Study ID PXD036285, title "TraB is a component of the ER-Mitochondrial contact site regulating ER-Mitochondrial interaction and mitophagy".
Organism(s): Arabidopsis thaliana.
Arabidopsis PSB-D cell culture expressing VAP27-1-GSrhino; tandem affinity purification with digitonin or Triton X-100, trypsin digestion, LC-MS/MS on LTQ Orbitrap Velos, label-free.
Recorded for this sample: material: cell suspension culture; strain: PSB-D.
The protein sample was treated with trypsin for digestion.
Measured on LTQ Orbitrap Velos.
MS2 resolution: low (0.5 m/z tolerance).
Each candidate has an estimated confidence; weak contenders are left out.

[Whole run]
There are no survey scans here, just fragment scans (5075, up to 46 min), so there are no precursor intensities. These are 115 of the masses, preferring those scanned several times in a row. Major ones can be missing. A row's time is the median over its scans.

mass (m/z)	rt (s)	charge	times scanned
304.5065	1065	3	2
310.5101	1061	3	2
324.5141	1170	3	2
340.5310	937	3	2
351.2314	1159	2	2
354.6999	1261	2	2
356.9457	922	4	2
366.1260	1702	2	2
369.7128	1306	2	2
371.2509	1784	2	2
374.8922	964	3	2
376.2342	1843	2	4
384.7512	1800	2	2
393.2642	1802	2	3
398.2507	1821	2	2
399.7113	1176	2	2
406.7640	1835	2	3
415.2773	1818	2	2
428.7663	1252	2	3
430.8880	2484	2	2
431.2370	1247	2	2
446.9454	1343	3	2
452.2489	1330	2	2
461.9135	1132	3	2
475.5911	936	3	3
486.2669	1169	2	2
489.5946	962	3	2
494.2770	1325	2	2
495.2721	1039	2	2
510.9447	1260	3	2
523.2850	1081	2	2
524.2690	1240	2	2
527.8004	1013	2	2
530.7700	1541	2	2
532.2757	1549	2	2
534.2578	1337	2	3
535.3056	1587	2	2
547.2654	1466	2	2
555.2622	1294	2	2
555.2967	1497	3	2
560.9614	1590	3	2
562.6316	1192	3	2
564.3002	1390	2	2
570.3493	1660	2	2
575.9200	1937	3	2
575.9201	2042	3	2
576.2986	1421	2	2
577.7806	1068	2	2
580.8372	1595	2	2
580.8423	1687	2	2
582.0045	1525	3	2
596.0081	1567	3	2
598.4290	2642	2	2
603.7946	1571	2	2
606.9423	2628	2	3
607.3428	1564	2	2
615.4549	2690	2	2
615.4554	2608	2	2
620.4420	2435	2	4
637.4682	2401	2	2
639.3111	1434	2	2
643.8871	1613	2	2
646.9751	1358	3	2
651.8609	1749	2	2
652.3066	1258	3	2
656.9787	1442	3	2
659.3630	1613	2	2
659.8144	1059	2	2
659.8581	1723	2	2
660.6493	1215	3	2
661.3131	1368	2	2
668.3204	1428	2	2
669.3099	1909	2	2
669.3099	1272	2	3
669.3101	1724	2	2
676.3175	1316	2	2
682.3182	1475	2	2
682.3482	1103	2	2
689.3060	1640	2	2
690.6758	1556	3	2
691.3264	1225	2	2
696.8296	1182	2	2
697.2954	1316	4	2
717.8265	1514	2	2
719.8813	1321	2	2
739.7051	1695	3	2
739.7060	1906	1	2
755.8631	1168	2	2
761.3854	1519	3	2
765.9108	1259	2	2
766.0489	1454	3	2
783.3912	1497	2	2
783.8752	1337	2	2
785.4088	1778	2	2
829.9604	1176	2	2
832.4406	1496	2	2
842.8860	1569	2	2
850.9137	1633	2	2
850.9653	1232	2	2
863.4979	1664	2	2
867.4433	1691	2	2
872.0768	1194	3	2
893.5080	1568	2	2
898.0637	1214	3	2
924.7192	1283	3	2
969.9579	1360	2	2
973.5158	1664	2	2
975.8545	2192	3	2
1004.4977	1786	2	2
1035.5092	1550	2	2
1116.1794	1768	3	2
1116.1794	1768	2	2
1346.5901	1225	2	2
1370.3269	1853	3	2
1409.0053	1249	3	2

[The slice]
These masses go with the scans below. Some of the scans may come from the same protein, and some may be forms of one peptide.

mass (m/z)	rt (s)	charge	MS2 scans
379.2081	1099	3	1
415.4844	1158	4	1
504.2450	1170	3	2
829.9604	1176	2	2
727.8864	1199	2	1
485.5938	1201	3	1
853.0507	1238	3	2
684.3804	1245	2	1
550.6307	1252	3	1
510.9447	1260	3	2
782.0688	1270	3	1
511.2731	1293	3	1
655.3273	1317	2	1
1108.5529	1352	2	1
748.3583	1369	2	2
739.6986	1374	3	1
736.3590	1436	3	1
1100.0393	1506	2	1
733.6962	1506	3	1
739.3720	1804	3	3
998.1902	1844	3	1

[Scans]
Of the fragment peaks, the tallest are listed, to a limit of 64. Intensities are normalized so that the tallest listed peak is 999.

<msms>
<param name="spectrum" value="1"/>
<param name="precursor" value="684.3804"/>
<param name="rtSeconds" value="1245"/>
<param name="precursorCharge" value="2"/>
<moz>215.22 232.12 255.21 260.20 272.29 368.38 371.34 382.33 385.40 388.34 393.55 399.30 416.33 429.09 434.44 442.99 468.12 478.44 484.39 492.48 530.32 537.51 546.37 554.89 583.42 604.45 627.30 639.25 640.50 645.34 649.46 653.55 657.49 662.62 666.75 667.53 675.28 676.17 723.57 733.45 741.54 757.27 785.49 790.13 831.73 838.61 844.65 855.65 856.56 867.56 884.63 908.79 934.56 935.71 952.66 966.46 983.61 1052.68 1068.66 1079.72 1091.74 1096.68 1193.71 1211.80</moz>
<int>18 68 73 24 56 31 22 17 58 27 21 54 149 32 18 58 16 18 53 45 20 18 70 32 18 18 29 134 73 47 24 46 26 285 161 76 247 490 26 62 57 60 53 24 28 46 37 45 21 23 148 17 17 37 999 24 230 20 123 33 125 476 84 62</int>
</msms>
Top hit: C[Carbamidomethyl]VRPNTGVVLPR (0.99)
From: Vesicle-associated protein 1-1 (PVA11, Q8VZ95)
Assignments: 952.66 = y9, 1096.68 = b10, 675.28 = precursor-H2O 2+, 983.61 = b9, 416.33 = b3, 884.63 = b8, 1091.74 = y10-NH3, 1068.66 = a10, 1193.71 = b11, 255.21 = y2-NH3, 640.50 = y6, 232.12 = a2, 385.40 = y3, 741.54 = y7, 272.29 = y2, 399.30 = b3-NH3, 785.49 = b7, 484.39 = y4, 838.61 = y8-NH3, 855.65 = y8, 935.71 = y9-NH3, 1079.72 = b10-NH3, 554.89 = y10 2+, 368.38 = y3-NH3, 627.30 = b5, 388.34 = a3, 723.57 = y7-H2O, 260.20 = b2, 867.56 = b8-NH3, 371.34 = y7 2+, 583.42 = y5

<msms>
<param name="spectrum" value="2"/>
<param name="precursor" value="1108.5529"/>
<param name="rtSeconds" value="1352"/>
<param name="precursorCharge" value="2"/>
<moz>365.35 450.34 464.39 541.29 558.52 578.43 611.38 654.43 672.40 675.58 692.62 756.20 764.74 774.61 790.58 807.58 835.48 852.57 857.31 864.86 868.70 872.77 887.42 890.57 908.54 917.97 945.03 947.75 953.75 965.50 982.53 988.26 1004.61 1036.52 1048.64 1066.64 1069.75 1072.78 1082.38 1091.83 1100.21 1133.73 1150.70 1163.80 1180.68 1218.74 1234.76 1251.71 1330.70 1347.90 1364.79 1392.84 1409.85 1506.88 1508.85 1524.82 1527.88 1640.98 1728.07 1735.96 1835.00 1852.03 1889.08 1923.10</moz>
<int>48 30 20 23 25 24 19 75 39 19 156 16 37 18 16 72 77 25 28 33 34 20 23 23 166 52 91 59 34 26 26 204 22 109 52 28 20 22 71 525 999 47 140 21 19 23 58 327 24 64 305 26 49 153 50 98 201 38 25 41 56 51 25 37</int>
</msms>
Top hit: QISC[Carbamidomethyl]SLYLTNKTDNNVAFK (0.99)
From: Vesicle-associated protein 1-1 (PVA11, Q8VZ95)
Assignments: 1251.71 = y11, 1364.79 = y12, 988.26 = y17 2+, 1527.88 = y13, 908.54 = y8, 692.62 = y6, 1506.88 = b13-H2O, 1150.70 = y10, 1036.52 = y9, 1524.82 = b13, 835.48 = b7-NH3, 807.58 = y7, 1347.90 = y12-NH3, 1234.76 = y11-NH3, 1835.00 = b16-NH3, 1048.64 = b9-H2O, 1852.03 = b16, 1409.85 = b12, 365.35 = y3, 1133.73 = y10-NH3, 1735.96 = b15-NH3, 672.40 = b6-NH3, 1640.98 = y14, 1923.10 = b17, 1066.64 = b9, 965.50 = b8, 1392.84 = b12-NH3, 1728.07 = y15, 852.57 = b7, 578.43 = y5, 890.57 = y8-H2O, 464.39 = y4, 1180.68 = b10

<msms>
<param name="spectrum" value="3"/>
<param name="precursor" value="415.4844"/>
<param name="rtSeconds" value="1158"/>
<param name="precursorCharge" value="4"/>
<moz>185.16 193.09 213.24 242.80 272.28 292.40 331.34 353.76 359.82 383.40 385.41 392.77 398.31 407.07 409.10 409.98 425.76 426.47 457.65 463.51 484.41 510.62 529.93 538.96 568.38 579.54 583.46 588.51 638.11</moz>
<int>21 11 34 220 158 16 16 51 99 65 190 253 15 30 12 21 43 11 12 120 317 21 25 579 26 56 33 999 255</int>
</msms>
Against scan 1, the neutral mass is about 291.16 Da heavier. The peaks in common include scan 1's y2, y3, y4 and y5.
Top hit: KYC[Carbamidomethyl]VRPNTGVVLPR (0.99)
From: Vesicle-associated protein 1-1 (PVA11, Q8VZ95)
Assignments: 588.51 = b10 2+, 538.96 = b9 2+, 484.41 = y4, 638.11 = b11 2+, 392.77 = b10 3+, 242.80 = y4 2+, 385.41 = y3, 272.28 = y2, 463.51 = b12 3+, 359.82 = b9 3+, 579.54 = b10-H2O 2+, 583.46 = y5, 529.93 = b9-H2O 2+, 510.62 = b8 2+

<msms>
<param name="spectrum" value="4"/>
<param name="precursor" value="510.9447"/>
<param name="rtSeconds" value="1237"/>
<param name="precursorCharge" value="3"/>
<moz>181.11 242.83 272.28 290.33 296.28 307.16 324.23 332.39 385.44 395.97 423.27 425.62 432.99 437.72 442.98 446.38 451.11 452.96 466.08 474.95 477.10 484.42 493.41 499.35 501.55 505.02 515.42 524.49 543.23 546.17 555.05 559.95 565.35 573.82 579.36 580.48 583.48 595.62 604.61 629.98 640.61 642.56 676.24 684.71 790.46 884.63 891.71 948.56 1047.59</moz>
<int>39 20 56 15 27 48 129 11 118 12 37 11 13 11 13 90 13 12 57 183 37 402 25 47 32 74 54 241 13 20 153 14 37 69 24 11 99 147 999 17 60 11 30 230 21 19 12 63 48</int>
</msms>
Against scan 3, this peptide measures about 128.10 Da lighter. Shared peaks include that scan's y2, y3, y4 and y5. Moved by the same mass, divided by the ion's charge: scan 3's b8 2+ to 446.38 (b7 2+ here), b9 2+ to 474.95 (b8 2+ here), b10 2+ to 524.49 (b9 2+ here), b11 2+ to 573.82 (b10 2+ here).
Top hit: YC[Carbamidomethyl]VRPNTGVVLPR (0.99)
From: Vesicle-associated protein 1-1 (PVA11, Q8VZ95)
Assignments: 604.61 = y11 2+, 484.42 = y4, 524.49 = b9 2+, 684.71 = y12 2+, 474.95 = b8 2+, 555.05 = y10 2+, 595.62 = y11-H2O 2+, 324.23 = b2, 385.44 = y3, 583.48 = y5, 446.38 = b7 2+, 505.02 = precursor-H2O 3+, 573.82 = b10 2+, 948.56 = b8, 640.61 = y6, 272.28 = y2, 515.42 = b9-H2O 2+, 1047.59 = b9, 477.10 = y9 2+, 423.27 = b3, 296.28 = a2, 579.36 = b4, 790.46 = b6, 580.48 = b4 isotope

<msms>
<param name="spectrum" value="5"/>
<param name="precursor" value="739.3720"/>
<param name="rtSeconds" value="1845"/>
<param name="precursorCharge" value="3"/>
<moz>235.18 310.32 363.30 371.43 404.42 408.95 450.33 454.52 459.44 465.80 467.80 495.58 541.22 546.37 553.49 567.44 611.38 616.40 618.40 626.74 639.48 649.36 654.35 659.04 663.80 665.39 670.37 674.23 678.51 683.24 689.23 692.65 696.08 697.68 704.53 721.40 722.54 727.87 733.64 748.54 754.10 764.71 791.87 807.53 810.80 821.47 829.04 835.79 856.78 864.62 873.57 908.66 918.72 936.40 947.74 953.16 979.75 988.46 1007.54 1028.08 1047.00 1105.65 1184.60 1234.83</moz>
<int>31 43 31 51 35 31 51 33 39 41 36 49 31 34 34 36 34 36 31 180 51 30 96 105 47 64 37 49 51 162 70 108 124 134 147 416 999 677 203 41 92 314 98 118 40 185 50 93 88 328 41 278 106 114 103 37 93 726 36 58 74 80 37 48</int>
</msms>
Same neutral mass as scan 2, at another charge, but 8 min later. The peaks in common include that scan's y6, y7, y8 and y17 2+.
Top hit: QISC[Carbamidomethyl]SLYLTNKTDNNVAFK (0.90)
From: Vesicle-associated protein 1-1 (PVA11, Q8VZ95)
Assignments: 988.46 = y17 2+, 864.62 = y15 2+, 764.71 = y13 2+, 908.66 = y8, 733.64 = precursor-H2O 3+, 626.74 = y11 2+, 683.24 = y12 2+, 807.53 = y7, 692.65 = y6, 947.74 = b8-H2O, 754.10 = b13-H2O 2+, 404.42 = y7 2+

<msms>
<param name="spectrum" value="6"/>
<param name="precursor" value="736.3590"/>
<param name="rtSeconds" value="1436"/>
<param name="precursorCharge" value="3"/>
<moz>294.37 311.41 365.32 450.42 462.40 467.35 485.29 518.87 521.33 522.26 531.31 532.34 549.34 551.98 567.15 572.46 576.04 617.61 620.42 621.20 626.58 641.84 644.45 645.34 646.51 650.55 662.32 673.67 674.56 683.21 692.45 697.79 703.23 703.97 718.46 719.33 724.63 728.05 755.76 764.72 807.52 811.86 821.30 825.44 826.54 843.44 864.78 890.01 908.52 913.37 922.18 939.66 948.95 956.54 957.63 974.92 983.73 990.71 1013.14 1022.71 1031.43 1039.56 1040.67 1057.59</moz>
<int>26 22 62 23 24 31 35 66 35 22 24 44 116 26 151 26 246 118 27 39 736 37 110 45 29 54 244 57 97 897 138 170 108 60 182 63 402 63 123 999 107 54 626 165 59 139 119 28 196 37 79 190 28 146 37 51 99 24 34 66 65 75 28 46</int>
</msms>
Relative to scan 2, this peptide measures about 9.04 Da lighter. The peaks in common include scan 2's y3, y6, y7 and y8. Moved by the same mass, divided by the ion's charge: that scan's b7 to 843.44, b8 to 956.54, b9 to 1057.59, y17 2+ to 983.73.
Top hit: QISC[Trioxidation]SLYLTNKTDNNVAFK (0.90)
From: Vesicle-associated protein 1-1 (PVA11, Q8VZ95)
Assignments: 764.72 = y13 2+, 683.21 = y12 2+, 626.58 = y11 2+, 821.30 = y14 2+, 576.04 = y10 2+, 662.32 = b6-H2O, 908.52 = y8, 825.44 = b7-H2O, 567.15 = b5 or y10-H2O 2+, 956.54 = b8, 843.44 = b7, 692.45 = y6, 864.78 = y15 2+, 617.61 = y11-H2O 2+, 549.34 = b5-H2O, 807.52 = y7, 983.73 = y17 2+, 922.18 = b16 2+, 1039.56 = b9-H2O, 518.87 = y9 2+, 365.32 = y3, 826.54 = b7-H2O isotope, 1057.59 = b9, 1040.67 = b9-H2O isotope, 294.37 = y2

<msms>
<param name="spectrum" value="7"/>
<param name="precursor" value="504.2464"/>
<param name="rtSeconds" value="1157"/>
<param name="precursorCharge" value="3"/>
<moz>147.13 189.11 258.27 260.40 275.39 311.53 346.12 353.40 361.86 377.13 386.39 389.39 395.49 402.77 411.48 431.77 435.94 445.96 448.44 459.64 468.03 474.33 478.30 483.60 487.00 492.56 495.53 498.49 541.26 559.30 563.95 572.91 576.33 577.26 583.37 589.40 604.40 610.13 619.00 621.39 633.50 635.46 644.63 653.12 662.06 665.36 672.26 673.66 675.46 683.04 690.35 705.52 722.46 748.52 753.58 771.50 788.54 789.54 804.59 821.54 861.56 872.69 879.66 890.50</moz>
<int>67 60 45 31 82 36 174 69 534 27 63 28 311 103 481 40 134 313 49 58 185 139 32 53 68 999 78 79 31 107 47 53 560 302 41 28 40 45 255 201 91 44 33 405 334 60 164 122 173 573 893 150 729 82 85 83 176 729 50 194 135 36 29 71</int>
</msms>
Top hit: STC[Carbamidomethyl]EVLVTM[Oxidation]QAQK (0.99)
From: Vesicle-associated protein 1-1 (PVA11, Q8VZ95)
Assignments: 690.35 = b6, 722.46 = y6, 789.54 = b7, 683.04 = b12 2+, 361.86 = y6 2+, 411.48 = y7 2+, 662.06 = y11 2+, 445.96 = b8 2+, 395.49 = b7 2+, 619.00 = b11 2+, 621.39 = y5, 821.54 = y7, 468.03 = y8 2+, 346.12 = b6 2+ or y3, 474.33 = y4, 559.30 = b5-H2O, 771.50 = b7-H2O, 275.39 = y2, 890.50 = b8, 147.13 = y1, 189.11 = b2, 258.27 = y2-NH3, 583.37 = b10 2+, 604.40 = y5-NH3, 478.30 = b4

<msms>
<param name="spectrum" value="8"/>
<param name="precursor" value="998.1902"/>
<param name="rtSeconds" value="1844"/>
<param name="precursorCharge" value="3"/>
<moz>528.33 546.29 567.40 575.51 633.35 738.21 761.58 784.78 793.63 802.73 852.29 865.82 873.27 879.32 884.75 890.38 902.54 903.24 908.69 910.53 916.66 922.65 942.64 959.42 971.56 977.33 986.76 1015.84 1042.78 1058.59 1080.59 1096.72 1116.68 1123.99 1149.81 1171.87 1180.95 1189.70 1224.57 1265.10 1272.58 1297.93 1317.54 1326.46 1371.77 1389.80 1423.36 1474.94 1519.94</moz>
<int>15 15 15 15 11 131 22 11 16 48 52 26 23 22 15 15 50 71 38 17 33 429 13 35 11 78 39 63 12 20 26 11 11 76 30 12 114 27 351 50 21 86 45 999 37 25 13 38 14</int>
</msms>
Top hit: DLIGM[Oxidation]SNSELLTVEPLDLQFPFELKK (0.50) / DLIGM[Oxidation]SNSELITVEPLDLQFPFELKK (0.50)
From: Vesicle-associated protein 1-1 (PVA11, Q8VZ95)
Assignments for the leading candidate: 1326.46 = y23 2+, 922.65 = b17 2+, 1224.57 = y21 2+, 738.21 = y12 2+, 1180.95 = y20 2+, 1297.93 = y22 2+, 1123.99 = y19 2+, 1015.84 = y17 2+, 852.29 = y14 2+, 902.54 = y15 2+, 802.73 = y13 2+, 1474.94 = y12, 908.69 = y7, 1371.77 = b13-H2O, 959.42 = y16 2+, 1149.81 = y9, 1189.70 = b11, 1389.80 = b13, 761.58 = y6

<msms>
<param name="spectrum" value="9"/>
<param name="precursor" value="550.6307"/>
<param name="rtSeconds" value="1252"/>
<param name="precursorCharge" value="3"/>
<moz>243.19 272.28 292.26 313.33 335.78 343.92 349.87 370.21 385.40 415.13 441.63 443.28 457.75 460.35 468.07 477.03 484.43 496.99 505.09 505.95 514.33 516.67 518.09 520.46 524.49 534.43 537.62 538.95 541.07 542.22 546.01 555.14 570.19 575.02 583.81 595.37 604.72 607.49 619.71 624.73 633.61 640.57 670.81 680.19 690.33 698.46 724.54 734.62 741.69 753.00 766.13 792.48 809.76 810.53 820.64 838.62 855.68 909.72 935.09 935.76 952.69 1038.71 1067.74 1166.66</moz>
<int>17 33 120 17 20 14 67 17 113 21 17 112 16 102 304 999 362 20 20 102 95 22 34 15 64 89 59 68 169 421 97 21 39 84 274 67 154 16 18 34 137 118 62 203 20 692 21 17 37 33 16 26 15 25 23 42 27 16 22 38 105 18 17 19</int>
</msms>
Compared with scan 3, this peptide measures about 9.04 Da lighter. The peaks in common include that scan's y2, y3 and y4. Moved by the same mass, divided by the ion's charge: that scan's b8 2+ to 505.95, b9 2+ to 534.43, b10 2+ to 583.81, b11 2+ to 633.61, b12 3+ to 460.35.
Top hit: KYC[Trioxidation]VRPNTGVVLPR (0.90)
From: Vesicle-associated protein 1-1 (PVA11, Q8VZ95)
Assignments: 477.03 = y9 2+, 698.46 = b5, 542.22 = b4, 484.43 = y4, 468.07 = y9-H2O 2+, 583.81 = b10 2+, 680.19 = y12 2+, 604.72 = y11 2+, 633.61 = b11 2+, 292.26 = b2, 640.57 = y6, 385.40 = y3, 443.28 = b3, 952.69 = y9, 460.35 = b12 3+, 505.95 = b8 2+, 546.01 = y10-H2O 2+, 514.33 = a4, 534.43 = b9 2+, 575.02 = b10-H2O 2+, 349.87 = b5 2+, 838.62 = y8-NH3, 741.69 = y7, 272.28 = y2, 855.68 = y8, 555.14 = y10 2+, 724.54 = y7-NH3, 496.99 = b8-H2O 2+, 1166.66 = b10

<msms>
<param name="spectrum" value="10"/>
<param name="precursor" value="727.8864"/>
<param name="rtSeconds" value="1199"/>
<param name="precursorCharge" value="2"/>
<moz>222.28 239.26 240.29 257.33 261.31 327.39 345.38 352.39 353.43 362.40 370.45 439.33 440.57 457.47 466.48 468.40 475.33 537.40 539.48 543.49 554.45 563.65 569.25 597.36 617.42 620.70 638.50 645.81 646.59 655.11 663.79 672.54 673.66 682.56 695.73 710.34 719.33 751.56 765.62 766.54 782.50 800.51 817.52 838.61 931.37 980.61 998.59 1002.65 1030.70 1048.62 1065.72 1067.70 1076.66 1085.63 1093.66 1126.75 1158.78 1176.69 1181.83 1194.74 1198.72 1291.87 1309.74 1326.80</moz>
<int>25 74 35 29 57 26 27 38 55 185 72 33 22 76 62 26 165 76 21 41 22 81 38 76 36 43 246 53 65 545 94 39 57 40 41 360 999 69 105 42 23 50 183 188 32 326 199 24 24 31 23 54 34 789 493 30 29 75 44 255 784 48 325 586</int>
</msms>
Top hit: KQISC[Carbamidomethyl]SLYLTNK (0.99)
From: Vesicle-associated protein 1-1 (PVA11, Q8VZ95)
Assignments: 719.33 = precursor-H2O 2+, 1085.63 = y9, 1198.72 = y10, 1326.80 = y11, 655.11 = b11 2+ or y11-H2O 2+, 1093.66 = b9, 980.61 = b8, 1309.74 = y11-NH3, 1194.74 = b10, 638.50 = y5, 998.59 = y8, 838.61 = y7, 362.40 = y3, 817.52 = b7, 475.33 = y4, 663.79 = y11 2+, 1176.69 = b10-H2O, 239.26 = b2-H2O, 370.45 = b3, 751.56 = y6, 261.31 = y2, 353.43 = b3-NH3, 1067.70 = y9-H2O, 800.51 = b7-NH3, 543.49 = y9 2+, 352.39 = b3-H2O, 617.42 = b5, 1076.66 = b9-NH3, 439.33 = b4-H2O, 257.33 = b2, 345.38 = y3-NH3, 1065.72 = a9

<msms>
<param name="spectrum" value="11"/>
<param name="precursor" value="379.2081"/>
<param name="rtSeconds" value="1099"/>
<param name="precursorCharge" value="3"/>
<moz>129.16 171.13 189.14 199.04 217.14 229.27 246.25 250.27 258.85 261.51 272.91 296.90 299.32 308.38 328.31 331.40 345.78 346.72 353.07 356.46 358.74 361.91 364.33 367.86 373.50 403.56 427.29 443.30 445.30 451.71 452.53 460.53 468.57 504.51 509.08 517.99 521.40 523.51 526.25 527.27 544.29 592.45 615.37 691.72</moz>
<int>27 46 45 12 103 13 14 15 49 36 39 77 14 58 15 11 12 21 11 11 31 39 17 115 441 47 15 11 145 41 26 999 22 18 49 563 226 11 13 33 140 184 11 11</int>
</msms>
Top hit: TDNNVAFKVK (0.99)
From: Vesicle-associated protein 1-1 (PVA11, Q8VZ95) (or a close relative)
Assignments: 460.53 = y8 2+, 517.99 = y9 2+, 373.50 = precursor-H2O 3+, 521.40 = y4, 592.45 = y5, 445.30 = b4, 544.29 = b5, 217.14 = b2, 296.90 = y5 2+, 308.38 = b6 2+, 403.56 = y7 2+, 189.14 = a2, 272.91 = b5 2+, 527.27 = b5-NH3, 129.16 = y1-H2O, 615.37 = b6

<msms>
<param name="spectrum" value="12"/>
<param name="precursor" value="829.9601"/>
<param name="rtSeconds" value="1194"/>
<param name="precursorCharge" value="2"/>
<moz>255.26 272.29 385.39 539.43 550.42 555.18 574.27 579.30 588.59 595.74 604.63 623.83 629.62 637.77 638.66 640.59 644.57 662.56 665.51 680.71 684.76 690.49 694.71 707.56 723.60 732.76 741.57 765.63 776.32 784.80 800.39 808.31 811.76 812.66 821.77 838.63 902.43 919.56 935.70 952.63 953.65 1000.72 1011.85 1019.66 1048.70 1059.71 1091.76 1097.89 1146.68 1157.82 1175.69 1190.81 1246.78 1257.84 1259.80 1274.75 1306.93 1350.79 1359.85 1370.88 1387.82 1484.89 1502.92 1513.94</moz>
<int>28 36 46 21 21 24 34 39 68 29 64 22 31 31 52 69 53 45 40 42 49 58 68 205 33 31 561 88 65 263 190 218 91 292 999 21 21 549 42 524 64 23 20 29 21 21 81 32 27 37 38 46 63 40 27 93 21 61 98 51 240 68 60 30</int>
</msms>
Compared with scan 9, this peptide measures about 9.04 Da heavier. The peaks in common include that scan's y2, y3, y6, y7, y9 and y11 2+. Moved by the same mass: that scan's b5 to 707.56, b10 to 1175.69.
Top hit: KYC[Carbamidomethyl]VRPNTGVVLPR (0.99)
From: Vesicle-associated protein 1-1 (PVA11, Q8VZ95)
Assignments: 741.57 = y7, 952.63 = y9, 1387.82 = b12, 707.56 = b5, 1359.85 = a12, 1274.75 = b11, 1091.76 = y10-NH3, 640.59 = y6, 1484.89 = b13, 953.65 = y9 isotope, 604.63 = y11 2+, 1246.78 = a11, 1350.79 = y12-NH3, 690.49 = b5-NH3, 1370.88 = b12-NH3, 385.39 = y3, 1190.81 = y11-NH3, 935.70 = y9-NH3, 1257.84 = b11-NH3, 1175.69 = b10, 272.29 = y2, 723.60 = y7-H2O, 1513.94 = y13-NH3, 1019.66 = b8, 255.26 = y2-NH3, 1048.70 = a9, 1059.71 = b9-NH3, 838.63 = y8-NH3

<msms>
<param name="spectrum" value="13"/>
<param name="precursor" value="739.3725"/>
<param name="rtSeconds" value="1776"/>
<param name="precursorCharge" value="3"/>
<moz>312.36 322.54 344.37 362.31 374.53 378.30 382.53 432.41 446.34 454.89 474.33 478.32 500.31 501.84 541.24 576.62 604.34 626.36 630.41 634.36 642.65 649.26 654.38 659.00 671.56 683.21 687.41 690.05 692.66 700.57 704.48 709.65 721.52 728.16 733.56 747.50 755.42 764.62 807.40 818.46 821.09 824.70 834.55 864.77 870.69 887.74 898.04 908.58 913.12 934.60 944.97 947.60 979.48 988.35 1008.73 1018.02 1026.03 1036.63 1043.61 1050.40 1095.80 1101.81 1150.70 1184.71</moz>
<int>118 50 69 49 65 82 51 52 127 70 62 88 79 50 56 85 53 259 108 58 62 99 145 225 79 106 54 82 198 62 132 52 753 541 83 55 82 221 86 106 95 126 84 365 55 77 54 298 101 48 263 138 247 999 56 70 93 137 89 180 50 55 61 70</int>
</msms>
Same precursor as scan 5. The peaks in common include scan 5's y6, y7, y8, y11 2+, y12 2+, y13 2+, y15 2+ and y17 2+.
Top hit: QISC[Carbamidomethyl]SLYLTNKTDNNVAFK (0.99)
From: Vesicle-associated protein 1-1 (PVA11, Q8VZ95)
Assignments: 988.35 = y17 2+, 864.77 = y15 2+, 908.58 = y8, 626.36 = y11 2+, 764.62 = y13 2+, 692.66 = y6, 947.60 = b8-H2O, 1036.63 = y9, 446.34 = y4-H2O, 630.41 = y16 3+, 683.21 = y12 2+, 821.09 = y14 2+, 807.40 = y7, 834.55 = b7-H2O, 733.56 = precursor-H2O 3+, 671.56 = b6-H2O, 454.89 = y8 2+, 1150.70 = y10

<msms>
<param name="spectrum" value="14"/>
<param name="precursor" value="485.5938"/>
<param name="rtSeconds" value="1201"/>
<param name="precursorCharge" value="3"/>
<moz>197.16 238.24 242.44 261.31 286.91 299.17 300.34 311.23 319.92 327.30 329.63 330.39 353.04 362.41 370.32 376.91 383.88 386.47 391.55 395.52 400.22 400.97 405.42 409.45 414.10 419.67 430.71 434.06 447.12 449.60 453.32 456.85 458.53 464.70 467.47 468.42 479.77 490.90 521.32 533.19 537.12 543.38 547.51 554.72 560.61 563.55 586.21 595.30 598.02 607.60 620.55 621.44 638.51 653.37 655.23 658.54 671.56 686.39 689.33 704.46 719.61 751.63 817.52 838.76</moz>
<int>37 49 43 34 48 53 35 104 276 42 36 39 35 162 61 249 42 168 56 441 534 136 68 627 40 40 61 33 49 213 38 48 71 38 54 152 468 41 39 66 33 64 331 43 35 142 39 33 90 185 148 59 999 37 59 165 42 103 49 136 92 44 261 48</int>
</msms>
The same neutral mass as scan 10, in a different charge state and at about the same time. The peaks in common include that scan's b3, b7, y2, y3, y5, y6 and y9 2+.
Top hit: KQISC[Carbamidomethyl]SLYLTNK (0.99)
From: Vesicle-associated protein 1-1 (PVA11, Q8VZ95)
Assignments: 638.51 = y5, 409.45 = b7 2+, 479.77 = precursor-H2O 3+, 547.51 = b9 2+, 319.92 = y5 2+, 817.52 = b7, 362.41 = y3, 620.55 = y5-H2O, 704.46 = b6, 686.39 = b6-H2O, 598.02 = b10 2+, 543.38 = y9 2+, 370.32 = b3, 751.63 = y6, 261.31 = y2

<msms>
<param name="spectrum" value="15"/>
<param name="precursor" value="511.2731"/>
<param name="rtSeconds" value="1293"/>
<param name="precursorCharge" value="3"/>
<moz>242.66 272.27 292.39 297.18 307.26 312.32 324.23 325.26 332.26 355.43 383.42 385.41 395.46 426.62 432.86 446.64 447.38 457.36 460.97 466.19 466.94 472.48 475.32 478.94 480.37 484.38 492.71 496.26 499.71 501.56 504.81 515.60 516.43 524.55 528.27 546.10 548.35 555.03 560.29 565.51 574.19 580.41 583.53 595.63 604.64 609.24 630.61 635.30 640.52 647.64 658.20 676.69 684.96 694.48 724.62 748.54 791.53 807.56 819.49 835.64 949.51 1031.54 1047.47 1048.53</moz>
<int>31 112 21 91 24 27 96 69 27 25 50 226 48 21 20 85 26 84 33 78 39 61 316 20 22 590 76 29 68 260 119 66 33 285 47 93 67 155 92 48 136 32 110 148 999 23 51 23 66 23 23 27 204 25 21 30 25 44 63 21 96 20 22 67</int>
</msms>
Against scan 4, this peptide measures about 0.99 Da heavier. The peaks in common include that scan's b10 2+, y2, y3, y4, y5, y6, y11 2+ and y12 2+.
Top hit: YC[Carbamidomethyl]VRPN[Deamidated]TGVVLPR (0.85) / something else (0.15)
From: Vesicle-associated protein 1-1 (PVA11, Q8VZ95)
Assignments: 604.64 = y11 2+, 484.38 = y4, 475.32 = b8 2+, 385.41 = y3, 684.96 = y12 2+, 574.19 = b10 2+, 272.27 = y2, 583.53 = y5, 324.23 = b2, 949.51 = b8, 446.64 = b7 2+, 457.36 = y12 3+, 1048.53 = b9, 640.52 = y6, 791.53 = b6

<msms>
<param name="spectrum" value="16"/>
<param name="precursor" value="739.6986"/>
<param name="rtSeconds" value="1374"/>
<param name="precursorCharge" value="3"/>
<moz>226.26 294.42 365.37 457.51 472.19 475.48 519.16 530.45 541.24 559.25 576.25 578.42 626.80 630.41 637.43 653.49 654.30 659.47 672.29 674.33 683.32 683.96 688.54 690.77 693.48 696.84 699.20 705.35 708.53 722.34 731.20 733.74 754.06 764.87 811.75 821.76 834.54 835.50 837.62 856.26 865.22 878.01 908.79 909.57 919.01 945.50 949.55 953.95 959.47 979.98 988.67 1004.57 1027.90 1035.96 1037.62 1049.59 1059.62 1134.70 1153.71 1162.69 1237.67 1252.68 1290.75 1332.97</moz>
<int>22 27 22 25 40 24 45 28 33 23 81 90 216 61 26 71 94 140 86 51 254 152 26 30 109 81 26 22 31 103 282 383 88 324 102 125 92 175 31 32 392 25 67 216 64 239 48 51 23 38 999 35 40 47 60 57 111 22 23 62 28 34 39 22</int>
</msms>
Relative to scan 13, this peptide measures about 0.98 Da heavier. Shared peaks include that scan's y11 2+, y12 2+, y13 2+, y15 2+ and y17 2+.
Top hit: QISC[Carbamidomethyl]SLYLTNKTDN[Deamidated]NVAFK (0.85) / QISC[Carbamidomethyl]SLYLTNKTDNN[Deamidated]VAFK (0.10)
From: Vesicle-associated protein 1-1 (PVA11, Q8VZ95)
Assignments for the leading candidate: 988.67 = y17 2+, 865.22 = y15 2+, 733.74 = precursor-H2O 3+, 764.87 = y13 2+, 683.32 = y12 2+, 626.80 = y11 2+, 909.57 = y8, 835.50 = b7-NH3, 659.47 = y17 3+, 821.76 = y14 2+, 693.48 = y6, 811.75 = b14-H2O 2+, 834.54 = b7-H2O, 578.42 = y5, 754.06 = b13-H2O 2+, 672.29 = b6-NH3, 576.25 = b5, 696.84 = b12-H2O 2+ or b12-NH3 2+, 1162.69 = b10-H2O, 1037.62 = y9, 1049.59 = b9-NH3, 472.19 = b4-NH3, 1290.75 = b11-H2O, 1252.68 = y11, 294.42 = y2, 559.25 = b5-NH3, 365.37 = y3, 705.35 = b12 2+

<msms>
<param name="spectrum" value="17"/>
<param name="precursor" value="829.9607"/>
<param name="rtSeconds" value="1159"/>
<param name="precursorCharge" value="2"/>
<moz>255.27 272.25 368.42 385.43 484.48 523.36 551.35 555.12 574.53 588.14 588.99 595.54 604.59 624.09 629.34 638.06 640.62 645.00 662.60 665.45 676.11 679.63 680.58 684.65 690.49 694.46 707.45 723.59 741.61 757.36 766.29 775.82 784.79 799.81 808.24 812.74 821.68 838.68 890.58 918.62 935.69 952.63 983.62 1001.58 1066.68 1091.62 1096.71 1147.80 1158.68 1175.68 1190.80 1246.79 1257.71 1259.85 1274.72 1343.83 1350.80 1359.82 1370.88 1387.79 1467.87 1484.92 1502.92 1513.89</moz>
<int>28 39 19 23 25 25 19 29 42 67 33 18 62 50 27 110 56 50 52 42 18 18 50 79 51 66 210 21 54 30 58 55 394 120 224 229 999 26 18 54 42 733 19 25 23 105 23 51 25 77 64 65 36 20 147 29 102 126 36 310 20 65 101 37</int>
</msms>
Same precursor as scan 12. Recurring here: that scan's b12, b13, y2, y3, y6, y7, y9 and y11 2+.
Top hit: KYC[Carbamidomethyl]VRPNTGVVLPR (0.99)
From: Vesicle-associated protein 1-1 (PVA11, Q8VZ95)
Assignments: 952.63 = y9, 1387.79 = b12, 707.45 = b5, 1274.72 = b11, 1359.82 = a12, 638.06 = b11 2+, 1091.62 = y10-NH3, 1350.80 = y12-NH3, 684.65 = y12 2+, 1175.68 = b10, 1246.79 = a11, 1484.92 = b13, 1190.80 = y11-NH3, 604.59 = y11 2+, 640.62 = y6, 918.62 = b7, 741.61 = y7, 690.49 = b5-NH3, 935.69 = y9-NH3, 272.25 = y2, 1513.89 = y13-NH3, 1370.88 = b12-NH3, 1257.71 = b11-NH3, 555.12 = y10 2+, 255.27 = y2-NH3, 1001.58 = b8-H2O, 523.36 = a4, 1158.68 = b10-NH3, 484.48 = y4, 385.43 = y3, 723.59 = y7-H2O, 1467.87 = b13-NH3, 551.35 = b4

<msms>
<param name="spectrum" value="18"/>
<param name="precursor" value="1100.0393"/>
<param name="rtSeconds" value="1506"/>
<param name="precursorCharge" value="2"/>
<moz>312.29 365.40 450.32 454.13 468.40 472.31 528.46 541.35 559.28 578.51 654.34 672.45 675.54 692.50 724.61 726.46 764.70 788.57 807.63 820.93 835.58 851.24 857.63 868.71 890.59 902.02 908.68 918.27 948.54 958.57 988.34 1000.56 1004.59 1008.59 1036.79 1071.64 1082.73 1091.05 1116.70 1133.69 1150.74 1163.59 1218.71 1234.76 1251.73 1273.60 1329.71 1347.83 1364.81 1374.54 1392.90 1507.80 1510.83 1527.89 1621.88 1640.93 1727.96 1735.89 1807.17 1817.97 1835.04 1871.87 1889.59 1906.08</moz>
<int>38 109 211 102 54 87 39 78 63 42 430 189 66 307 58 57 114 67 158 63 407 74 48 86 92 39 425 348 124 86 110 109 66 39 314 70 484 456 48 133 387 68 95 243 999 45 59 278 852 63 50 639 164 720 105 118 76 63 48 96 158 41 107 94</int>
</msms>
Compared with scan 2, this peptide measures about 17.03 Da lighter. The peaks in common include that scan's y9, y10, y11, y12, y13, y14, y15 and y17 2+. Shifted by that mass: that scan's b7 to 835.58, b8 to 948.54, b10 to 1163.59, b12 to 1392.90, b13 to 1507.80.
Top hit: [Gln->pyro-Glu]-QISC[Carbamidomethyl]SLYLTNKTDNNVAFK (0.99)
From: Vesicle-associated protein 1-1 (PVA11, Q8VZ95)
Assignments: 1251.73 = y11, 1364.81 = y12, 1527.89 = y13, 1507.80 = b13, 1091.05 = precursor-H2O 2+, 654.34 = b6-H2O, 908.68 = y8, 835.58 = b7, 1150.74 = y10, 918.27 = b16 2+, 1036.79 = y9, 692.50 = y6, 1347.83 = y12-NH3, 1234.76 = y11-NH3, 672.45 = b6, 1510.83 = y13-NH3, 1835.04 = b16, 807.63 = y7, 1133.69 = y10-NH3, 948.54 = b8, 1640.93 = y14, 764.70 = y13 2+, 988.34 = y17 2+, 365.40 = y3, 1621.88 = b14, 1817.97 = b16-NH3, 1906.08 = b17, 890.59 = y8-H2O, 472.31 = b4, 868.71 = b15 2+, 541.35 = b5-H2O, 1727.96 = y15, 1163.59 = b10, 675.54 = y6-NH3, 559.28 = b5, 1735.89 = b15, 820.93 = y14 2+, 1392.90 = b12, 578.51 = y5, 312.29 = b3

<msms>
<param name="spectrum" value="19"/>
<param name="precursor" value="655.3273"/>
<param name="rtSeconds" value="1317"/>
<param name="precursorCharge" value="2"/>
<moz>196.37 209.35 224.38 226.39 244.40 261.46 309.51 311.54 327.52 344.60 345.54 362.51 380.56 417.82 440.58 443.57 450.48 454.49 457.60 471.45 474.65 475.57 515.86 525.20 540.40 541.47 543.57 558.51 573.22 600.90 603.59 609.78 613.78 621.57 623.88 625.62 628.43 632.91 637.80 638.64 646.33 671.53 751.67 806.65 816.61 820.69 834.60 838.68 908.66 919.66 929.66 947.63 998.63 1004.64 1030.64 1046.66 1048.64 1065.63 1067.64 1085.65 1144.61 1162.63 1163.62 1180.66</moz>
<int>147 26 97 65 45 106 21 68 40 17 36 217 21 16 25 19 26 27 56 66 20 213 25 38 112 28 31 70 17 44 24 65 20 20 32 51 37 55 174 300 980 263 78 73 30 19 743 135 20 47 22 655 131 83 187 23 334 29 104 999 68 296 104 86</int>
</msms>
Relative to scan 18, this peptide measures about 889.42 Da lighter. Shifted by that mass: that scan's y10 to 261.46 (y2 here), y11 to 362.51 (y3 here), y12 to 475.57 (y4 here), y13 to 638.64 (y5 here), y14 to 751.67 (y6 here).
Top hit: [Gln->pyro-Glu]-QISC[Carbamidomethyl]SLYLTNK (0.99)
From: Vesicle-associated protein 1-1 (PVA11, Q8VZ95)
Assignments: 1085.65 = y9, 646.33 = precursor-H2O 2+, 638.64 = y5, 362.51 = y3, 475.57 = y4, 838.68 = y7, 998.63 = y8, 261.46 = y2, 1067.64 = y9-H2O, 751.67 = y6, 457.60 = y4-H2O, 244.40 = y2-NH3, 543.57 = y9 2+, 454.49 = b4-H2O, 621.57 = y5-NH3, 820.69 = y7-H2O

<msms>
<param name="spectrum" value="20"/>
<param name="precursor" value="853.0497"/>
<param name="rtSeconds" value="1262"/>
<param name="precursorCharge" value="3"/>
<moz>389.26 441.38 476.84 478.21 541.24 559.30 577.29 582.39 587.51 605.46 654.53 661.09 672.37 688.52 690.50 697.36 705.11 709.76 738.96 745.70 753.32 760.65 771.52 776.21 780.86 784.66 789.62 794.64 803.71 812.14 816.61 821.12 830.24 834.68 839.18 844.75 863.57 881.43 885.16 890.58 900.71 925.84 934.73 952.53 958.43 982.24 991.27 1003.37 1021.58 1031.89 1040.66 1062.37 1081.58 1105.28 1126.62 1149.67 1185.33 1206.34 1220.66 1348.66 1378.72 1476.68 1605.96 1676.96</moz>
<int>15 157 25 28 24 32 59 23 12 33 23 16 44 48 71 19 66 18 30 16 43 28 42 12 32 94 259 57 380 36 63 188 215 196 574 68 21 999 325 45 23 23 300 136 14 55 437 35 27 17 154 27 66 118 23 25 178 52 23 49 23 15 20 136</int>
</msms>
Relative to scan 7, the neutral mass is about 1046.41 Da heavier. Shared peaks include that scan's b4, b6, b7 and b8. Shifted by that mass, divided by the ion's charge: that scan's b12 2+ to 1206.34 (b21 2+ here), y6 2+ to 885.16 (y15 2+ here), y7 2+ to 934.73 (y16 2+ here), y8 2+ to 991.27 (y17 2+ here), y11 2+ to 1185.33 (y20 2+ here).
Top hit: STC[Carbamidomethyl]EVLVTMQAQKEAPSDM[Oxidation]QC[Carbamidomethyl]K (0.99)
From: Vesicle-associated protein 1-1 (PVA11, Q8VZ95)
Assignments: 881.43 = y7, 839.18 = b15 2+, 991.27 = y17 2+, 803.71 = b14 2+, 885.16 = y15 2+, 934.73 = y16 2+, 789.62 = b7, 830.24 = b15-H2O 2+, 834.68 = y14 2+, 1185.33 = y20 2+, 441.38 = y7 2+, 1040.66 = y18 2+, 1676.96 = b15, 952.53 = y8, 1105.28 = y19 2+, 784.66 = y6 or y20-H2O 3+, 690.50 = b6, 1081.58 = y9, 705.11 = y12 2+, 577.29 = b5, 794.64 = b14-H2O 2+, 982.24 = y17-H2O 2+, 1206.34 = b21 2+, 1348.66 = b12, 890.58 = b8, 672.37 = b6-H2O, 771.52 = b7-H2O, 605.46 = y10 2+, 559.30 = b5-H2O, 738.96 = b13 2+, 478.21 = b4, 1021.58 = b9, 1062.37 = b19 2+, 1149.67 = b10, 476.84 = y8 2+, 1220.66 = b11, 582.39 = y4, 863.57 = y7-H2O, 1605.96 = b14, 697.36 = y5

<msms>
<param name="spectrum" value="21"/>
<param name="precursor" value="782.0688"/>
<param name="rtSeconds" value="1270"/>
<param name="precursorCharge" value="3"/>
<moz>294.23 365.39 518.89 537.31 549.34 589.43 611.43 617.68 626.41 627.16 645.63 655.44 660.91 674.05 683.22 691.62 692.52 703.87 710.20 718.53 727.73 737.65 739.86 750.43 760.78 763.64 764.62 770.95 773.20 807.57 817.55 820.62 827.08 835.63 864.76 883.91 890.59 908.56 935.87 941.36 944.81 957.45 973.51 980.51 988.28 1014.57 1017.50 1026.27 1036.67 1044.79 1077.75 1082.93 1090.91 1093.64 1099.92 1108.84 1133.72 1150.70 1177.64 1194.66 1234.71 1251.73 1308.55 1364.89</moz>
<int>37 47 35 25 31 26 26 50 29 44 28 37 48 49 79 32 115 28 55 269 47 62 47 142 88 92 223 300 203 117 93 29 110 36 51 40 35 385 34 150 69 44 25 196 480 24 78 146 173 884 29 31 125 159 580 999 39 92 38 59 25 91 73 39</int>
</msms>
Compared with scan 13, this peptide measures about 128.09 Da heavier. The peaks in common include that scan's y7, y8, y9, y10, y11 2+, y13 2+, y15 2+ and y17 2+. Moved by the same mass, divided by the ion's charge: scan 13's y8 2+ to 518.89 (y9 2+ here).
Top hit: KQISC[Carbamidomethyl]SLYLTNKTDNNVAFK (0.99)
From: Vesicle-associated protein 1-1 (PVA11, Q8VZ95)
Assignments: 1108.84 = y19 2+, 1044.79 = y18 2+, 1099.92 = b19 2+, 988.28 = y17 2+, 908.56 = y8, 764.62 = y13 2+, 980.51 = b8, 1036.67 = y9, 1093.64 = b9, 941.36 = b16 2+, 1026.27 = b18 2+, 1090.91 = b19-H2O 2+, 807.57 = y7, 692.52 = y6, 827.08 = b14 2+, 817.55 = b7, 1150.70 = y10, 1251.73 = y11, 760.78 = b13-H2O 2+, 944.81 = y16 2+, 1194.66 = b10, 864.76 = y15 2+, 365.39 = y3, 1364.89 = y12, 294.23 = y2, 518.89 = y9 2+, 890.59 = y8-H2O, 626.41 = y11 2+, 1234.71 = y11-NH3

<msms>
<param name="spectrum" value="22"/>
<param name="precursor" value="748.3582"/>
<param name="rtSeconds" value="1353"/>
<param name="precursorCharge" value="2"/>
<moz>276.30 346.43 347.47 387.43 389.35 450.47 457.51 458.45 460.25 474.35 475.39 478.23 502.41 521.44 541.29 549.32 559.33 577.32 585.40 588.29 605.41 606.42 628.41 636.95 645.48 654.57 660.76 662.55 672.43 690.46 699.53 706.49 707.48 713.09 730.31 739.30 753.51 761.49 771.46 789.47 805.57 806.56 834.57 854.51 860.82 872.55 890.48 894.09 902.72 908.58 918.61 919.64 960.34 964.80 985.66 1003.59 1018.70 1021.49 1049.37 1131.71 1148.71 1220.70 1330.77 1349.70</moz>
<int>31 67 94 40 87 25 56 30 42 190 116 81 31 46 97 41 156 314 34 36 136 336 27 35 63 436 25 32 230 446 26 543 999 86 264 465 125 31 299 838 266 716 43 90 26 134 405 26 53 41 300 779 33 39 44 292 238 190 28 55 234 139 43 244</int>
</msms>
Against scan 7, the neutral mass is about 15.02 Da lighter. Recurring here: that scan's b4, b6, b7 and b8. Shifted by that mass, divided by the ion's charge: that scan's y5 to 606.42, y6 to 707.48, y7 to 806.56, y11 2+ to 654.57.
Top hit: STC[Carbamidomethyl]EVLVTMQAQ[Deamidated]K (0.95)
From: Vesicle-associated protein 1-1 (PVA11, Q8VZ95)
Assignments: 707.48 = y6, 789.47 = b7, 919.64 = y8, 806.56 = y7, 739.30 = precursor-H2O 2+, 690.46 = b6, 654.57 = y11 2+, 890.48 = b8, 606.42 = y5, 577.32 = b5, 771.46 = b7-H2O, 1003.59 = b9-H2O, 1349.70 = b12, 1018.70 = y9, 672.43 = b6-H2O, 1021.49 = b9, 559.33 = b5-H2O, 1220.70 = b11, 872.55 = b8-H2O, 475.39 = y4, 347.47 = y3, 478.23 = b4, 645.48 = y11-H2O 2+, 457.51 = y4-H2O, 1131.71 = b10-H2O, 902.72 = y8-NH3, 460.25 = b4-H2O, 549.32 = a5, 761.49 = a7, 276.30 = y2

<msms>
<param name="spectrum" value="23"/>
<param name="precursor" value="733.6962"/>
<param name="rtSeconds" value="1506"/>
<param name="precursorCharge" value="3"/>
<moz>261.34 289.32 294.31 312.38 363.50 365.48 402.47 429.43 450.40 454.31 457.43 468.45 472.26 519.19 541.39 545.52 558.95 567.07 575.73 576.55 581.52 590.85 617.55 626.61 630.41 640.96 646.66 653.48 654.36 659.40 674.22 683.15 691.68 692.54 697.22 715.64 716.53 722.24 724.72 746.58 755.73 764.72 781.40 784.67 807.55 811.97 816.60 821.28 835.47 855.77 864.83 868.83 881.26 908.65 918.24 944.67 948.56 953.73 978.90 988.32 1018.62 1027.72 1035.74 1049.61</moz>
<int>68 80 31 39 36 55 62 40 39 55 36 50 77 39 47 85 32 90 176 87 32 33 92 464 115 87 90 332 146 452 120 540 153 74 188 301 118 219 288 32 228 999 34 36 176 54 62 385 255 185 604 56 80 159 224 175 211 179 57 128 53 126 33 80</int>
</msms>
Same neutral mass as scan 18, at another charge and at about the same time. Recurring here: scan 18's b8, b16 2+, y3, y7, y8, y13 2+, y14 2+ and y17 2+.
Top hit: [Gln->pyro-Glu]-QISC[Carbamidomethyl]SLYLTNKTDNNVAFK (0.99)
From: Vesicle-associated protein 1-1 (PVA11, Q8VZ95)
Assignments: 764.72 = y13 2+, 864.83 = y15 2+, 683.15 = y12 2+, 626.61 = y11 2+, 659.40 = y17 3+, 821.28 = y14 2+, 835.47 = b7, 755.73 = y13-H2O 2+, 918.24 = b16 2+, 948.56 = b8, 697.22 = b12 2+, 855.77 = y15-H2O 2+, 953.73 = b17 2+, 575.73 = y10 2+, 807.55 = y7, 944.67 = y16 2+ or b17-H2O 2+, 908.65 = y8, 988.32 = y17 2+, 630.41 = y16 3+, 617.55 = y11-H2O 2+, 646.66 = b11 2+, 567.07 = y10-H2O 2+, 1049.61 = b9, 472.26 = b4, 365.48 = y3, 454.31 = b4-H2O, 541.39 = b5-H2O, 519.19 = y9 2+, 312.38 = b3

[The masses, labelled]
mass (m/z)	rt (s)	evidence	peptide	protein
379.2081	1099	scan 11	TDNNVAFKVK	PVA11 (or a close relative)
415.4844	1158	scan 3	KYC[Carbamidomethyl]VRPNTGVVLPR	PVA11
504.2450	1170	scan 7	STC[Carbamidomethyl]EVLVTM[Oxidation]QAQK	PVA11
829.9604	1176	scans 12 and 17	KYC[Carbamidomethyl]VRPNTGVVLPR	PVA11
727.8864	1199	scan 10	KQISC[Carbamidomethyl]SLYLTNK	PVA11
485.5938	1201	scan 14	KQISC[Carbamidomethyl]SLYLTNK	PVA11
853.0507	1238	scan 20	STC[Carbamidomethyl]EVLVTMQAQKEAPSDM[Oxidation]QC[Carbamidomethyl]K	PVA11
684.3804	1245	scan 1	C[Carbamidomethyl]VRPNTGVVLPR	PVA11
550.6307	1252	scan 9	KYC[Trioxidation]VRPNTGVVLPR	PVA11
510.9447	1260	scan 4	YC[Carbamidomethyl]VRPNTGVVLPR	PVA11
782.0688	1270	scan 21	KQISC[Carbamidomethyl]SLYLTNKTDNNVAFK	PVA11
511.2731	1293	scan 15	YC[Carbamidomethyl]VRPN[Deamidated]TGVVLPR	PVA11
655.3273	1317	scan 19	[Gln->pyro-Glu]-QISC[Carbamidomethyl]SLYLTNK	PVA11
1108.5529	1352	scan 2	QISC[Carbamidomethyl]SLYLTNKTDNNVAFK	PVA11
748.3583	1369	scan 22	STC[Carbamidomethyl]EVLVTMQAQ[Deamidated]K	PVA11
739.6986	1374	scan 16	QISC[Carbamidomethyl]SLYLTNKTDN[Deamidated]NVAFK (site uncertain)	PVA11
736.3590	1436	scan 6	QISC[Trioxidation]SLYLTNKTDNNVAFK	PVA11
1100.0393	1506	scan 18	[Gln->pyro-Glu]-QISC[Carbamidomethyl]SLYLTNKTDNNVAFK	PVA11
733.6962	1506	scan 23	[Gln->pyro-Glu]-QISC[Carbamidomethyl]SLYLTNKTDNNVAFK	PVA11
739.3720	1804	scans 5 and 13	QISC[Carbamidomethyl]SLYLTNKTDNNVAFK	PVA11
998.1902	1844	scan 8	DLIGM[Oxidation]SNSELLTVEPLDLQFPFELKK (I or L uncertain)	PVA11

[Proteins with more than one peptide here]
- Scans 1, 2, 3, 4, 5, 6, 7, 8, 9, 10, 11, 12, 13, 14, 15, 16, 17, 18, 19, 20, 21, 22 and 23: 11 peptides of Vesicle-associated protein 1-1 (PVA11, Q8VZ95). These scans cover residues 13-59 and 65-100 of its 256 residues. 1 of the peptides could also come from a close relative.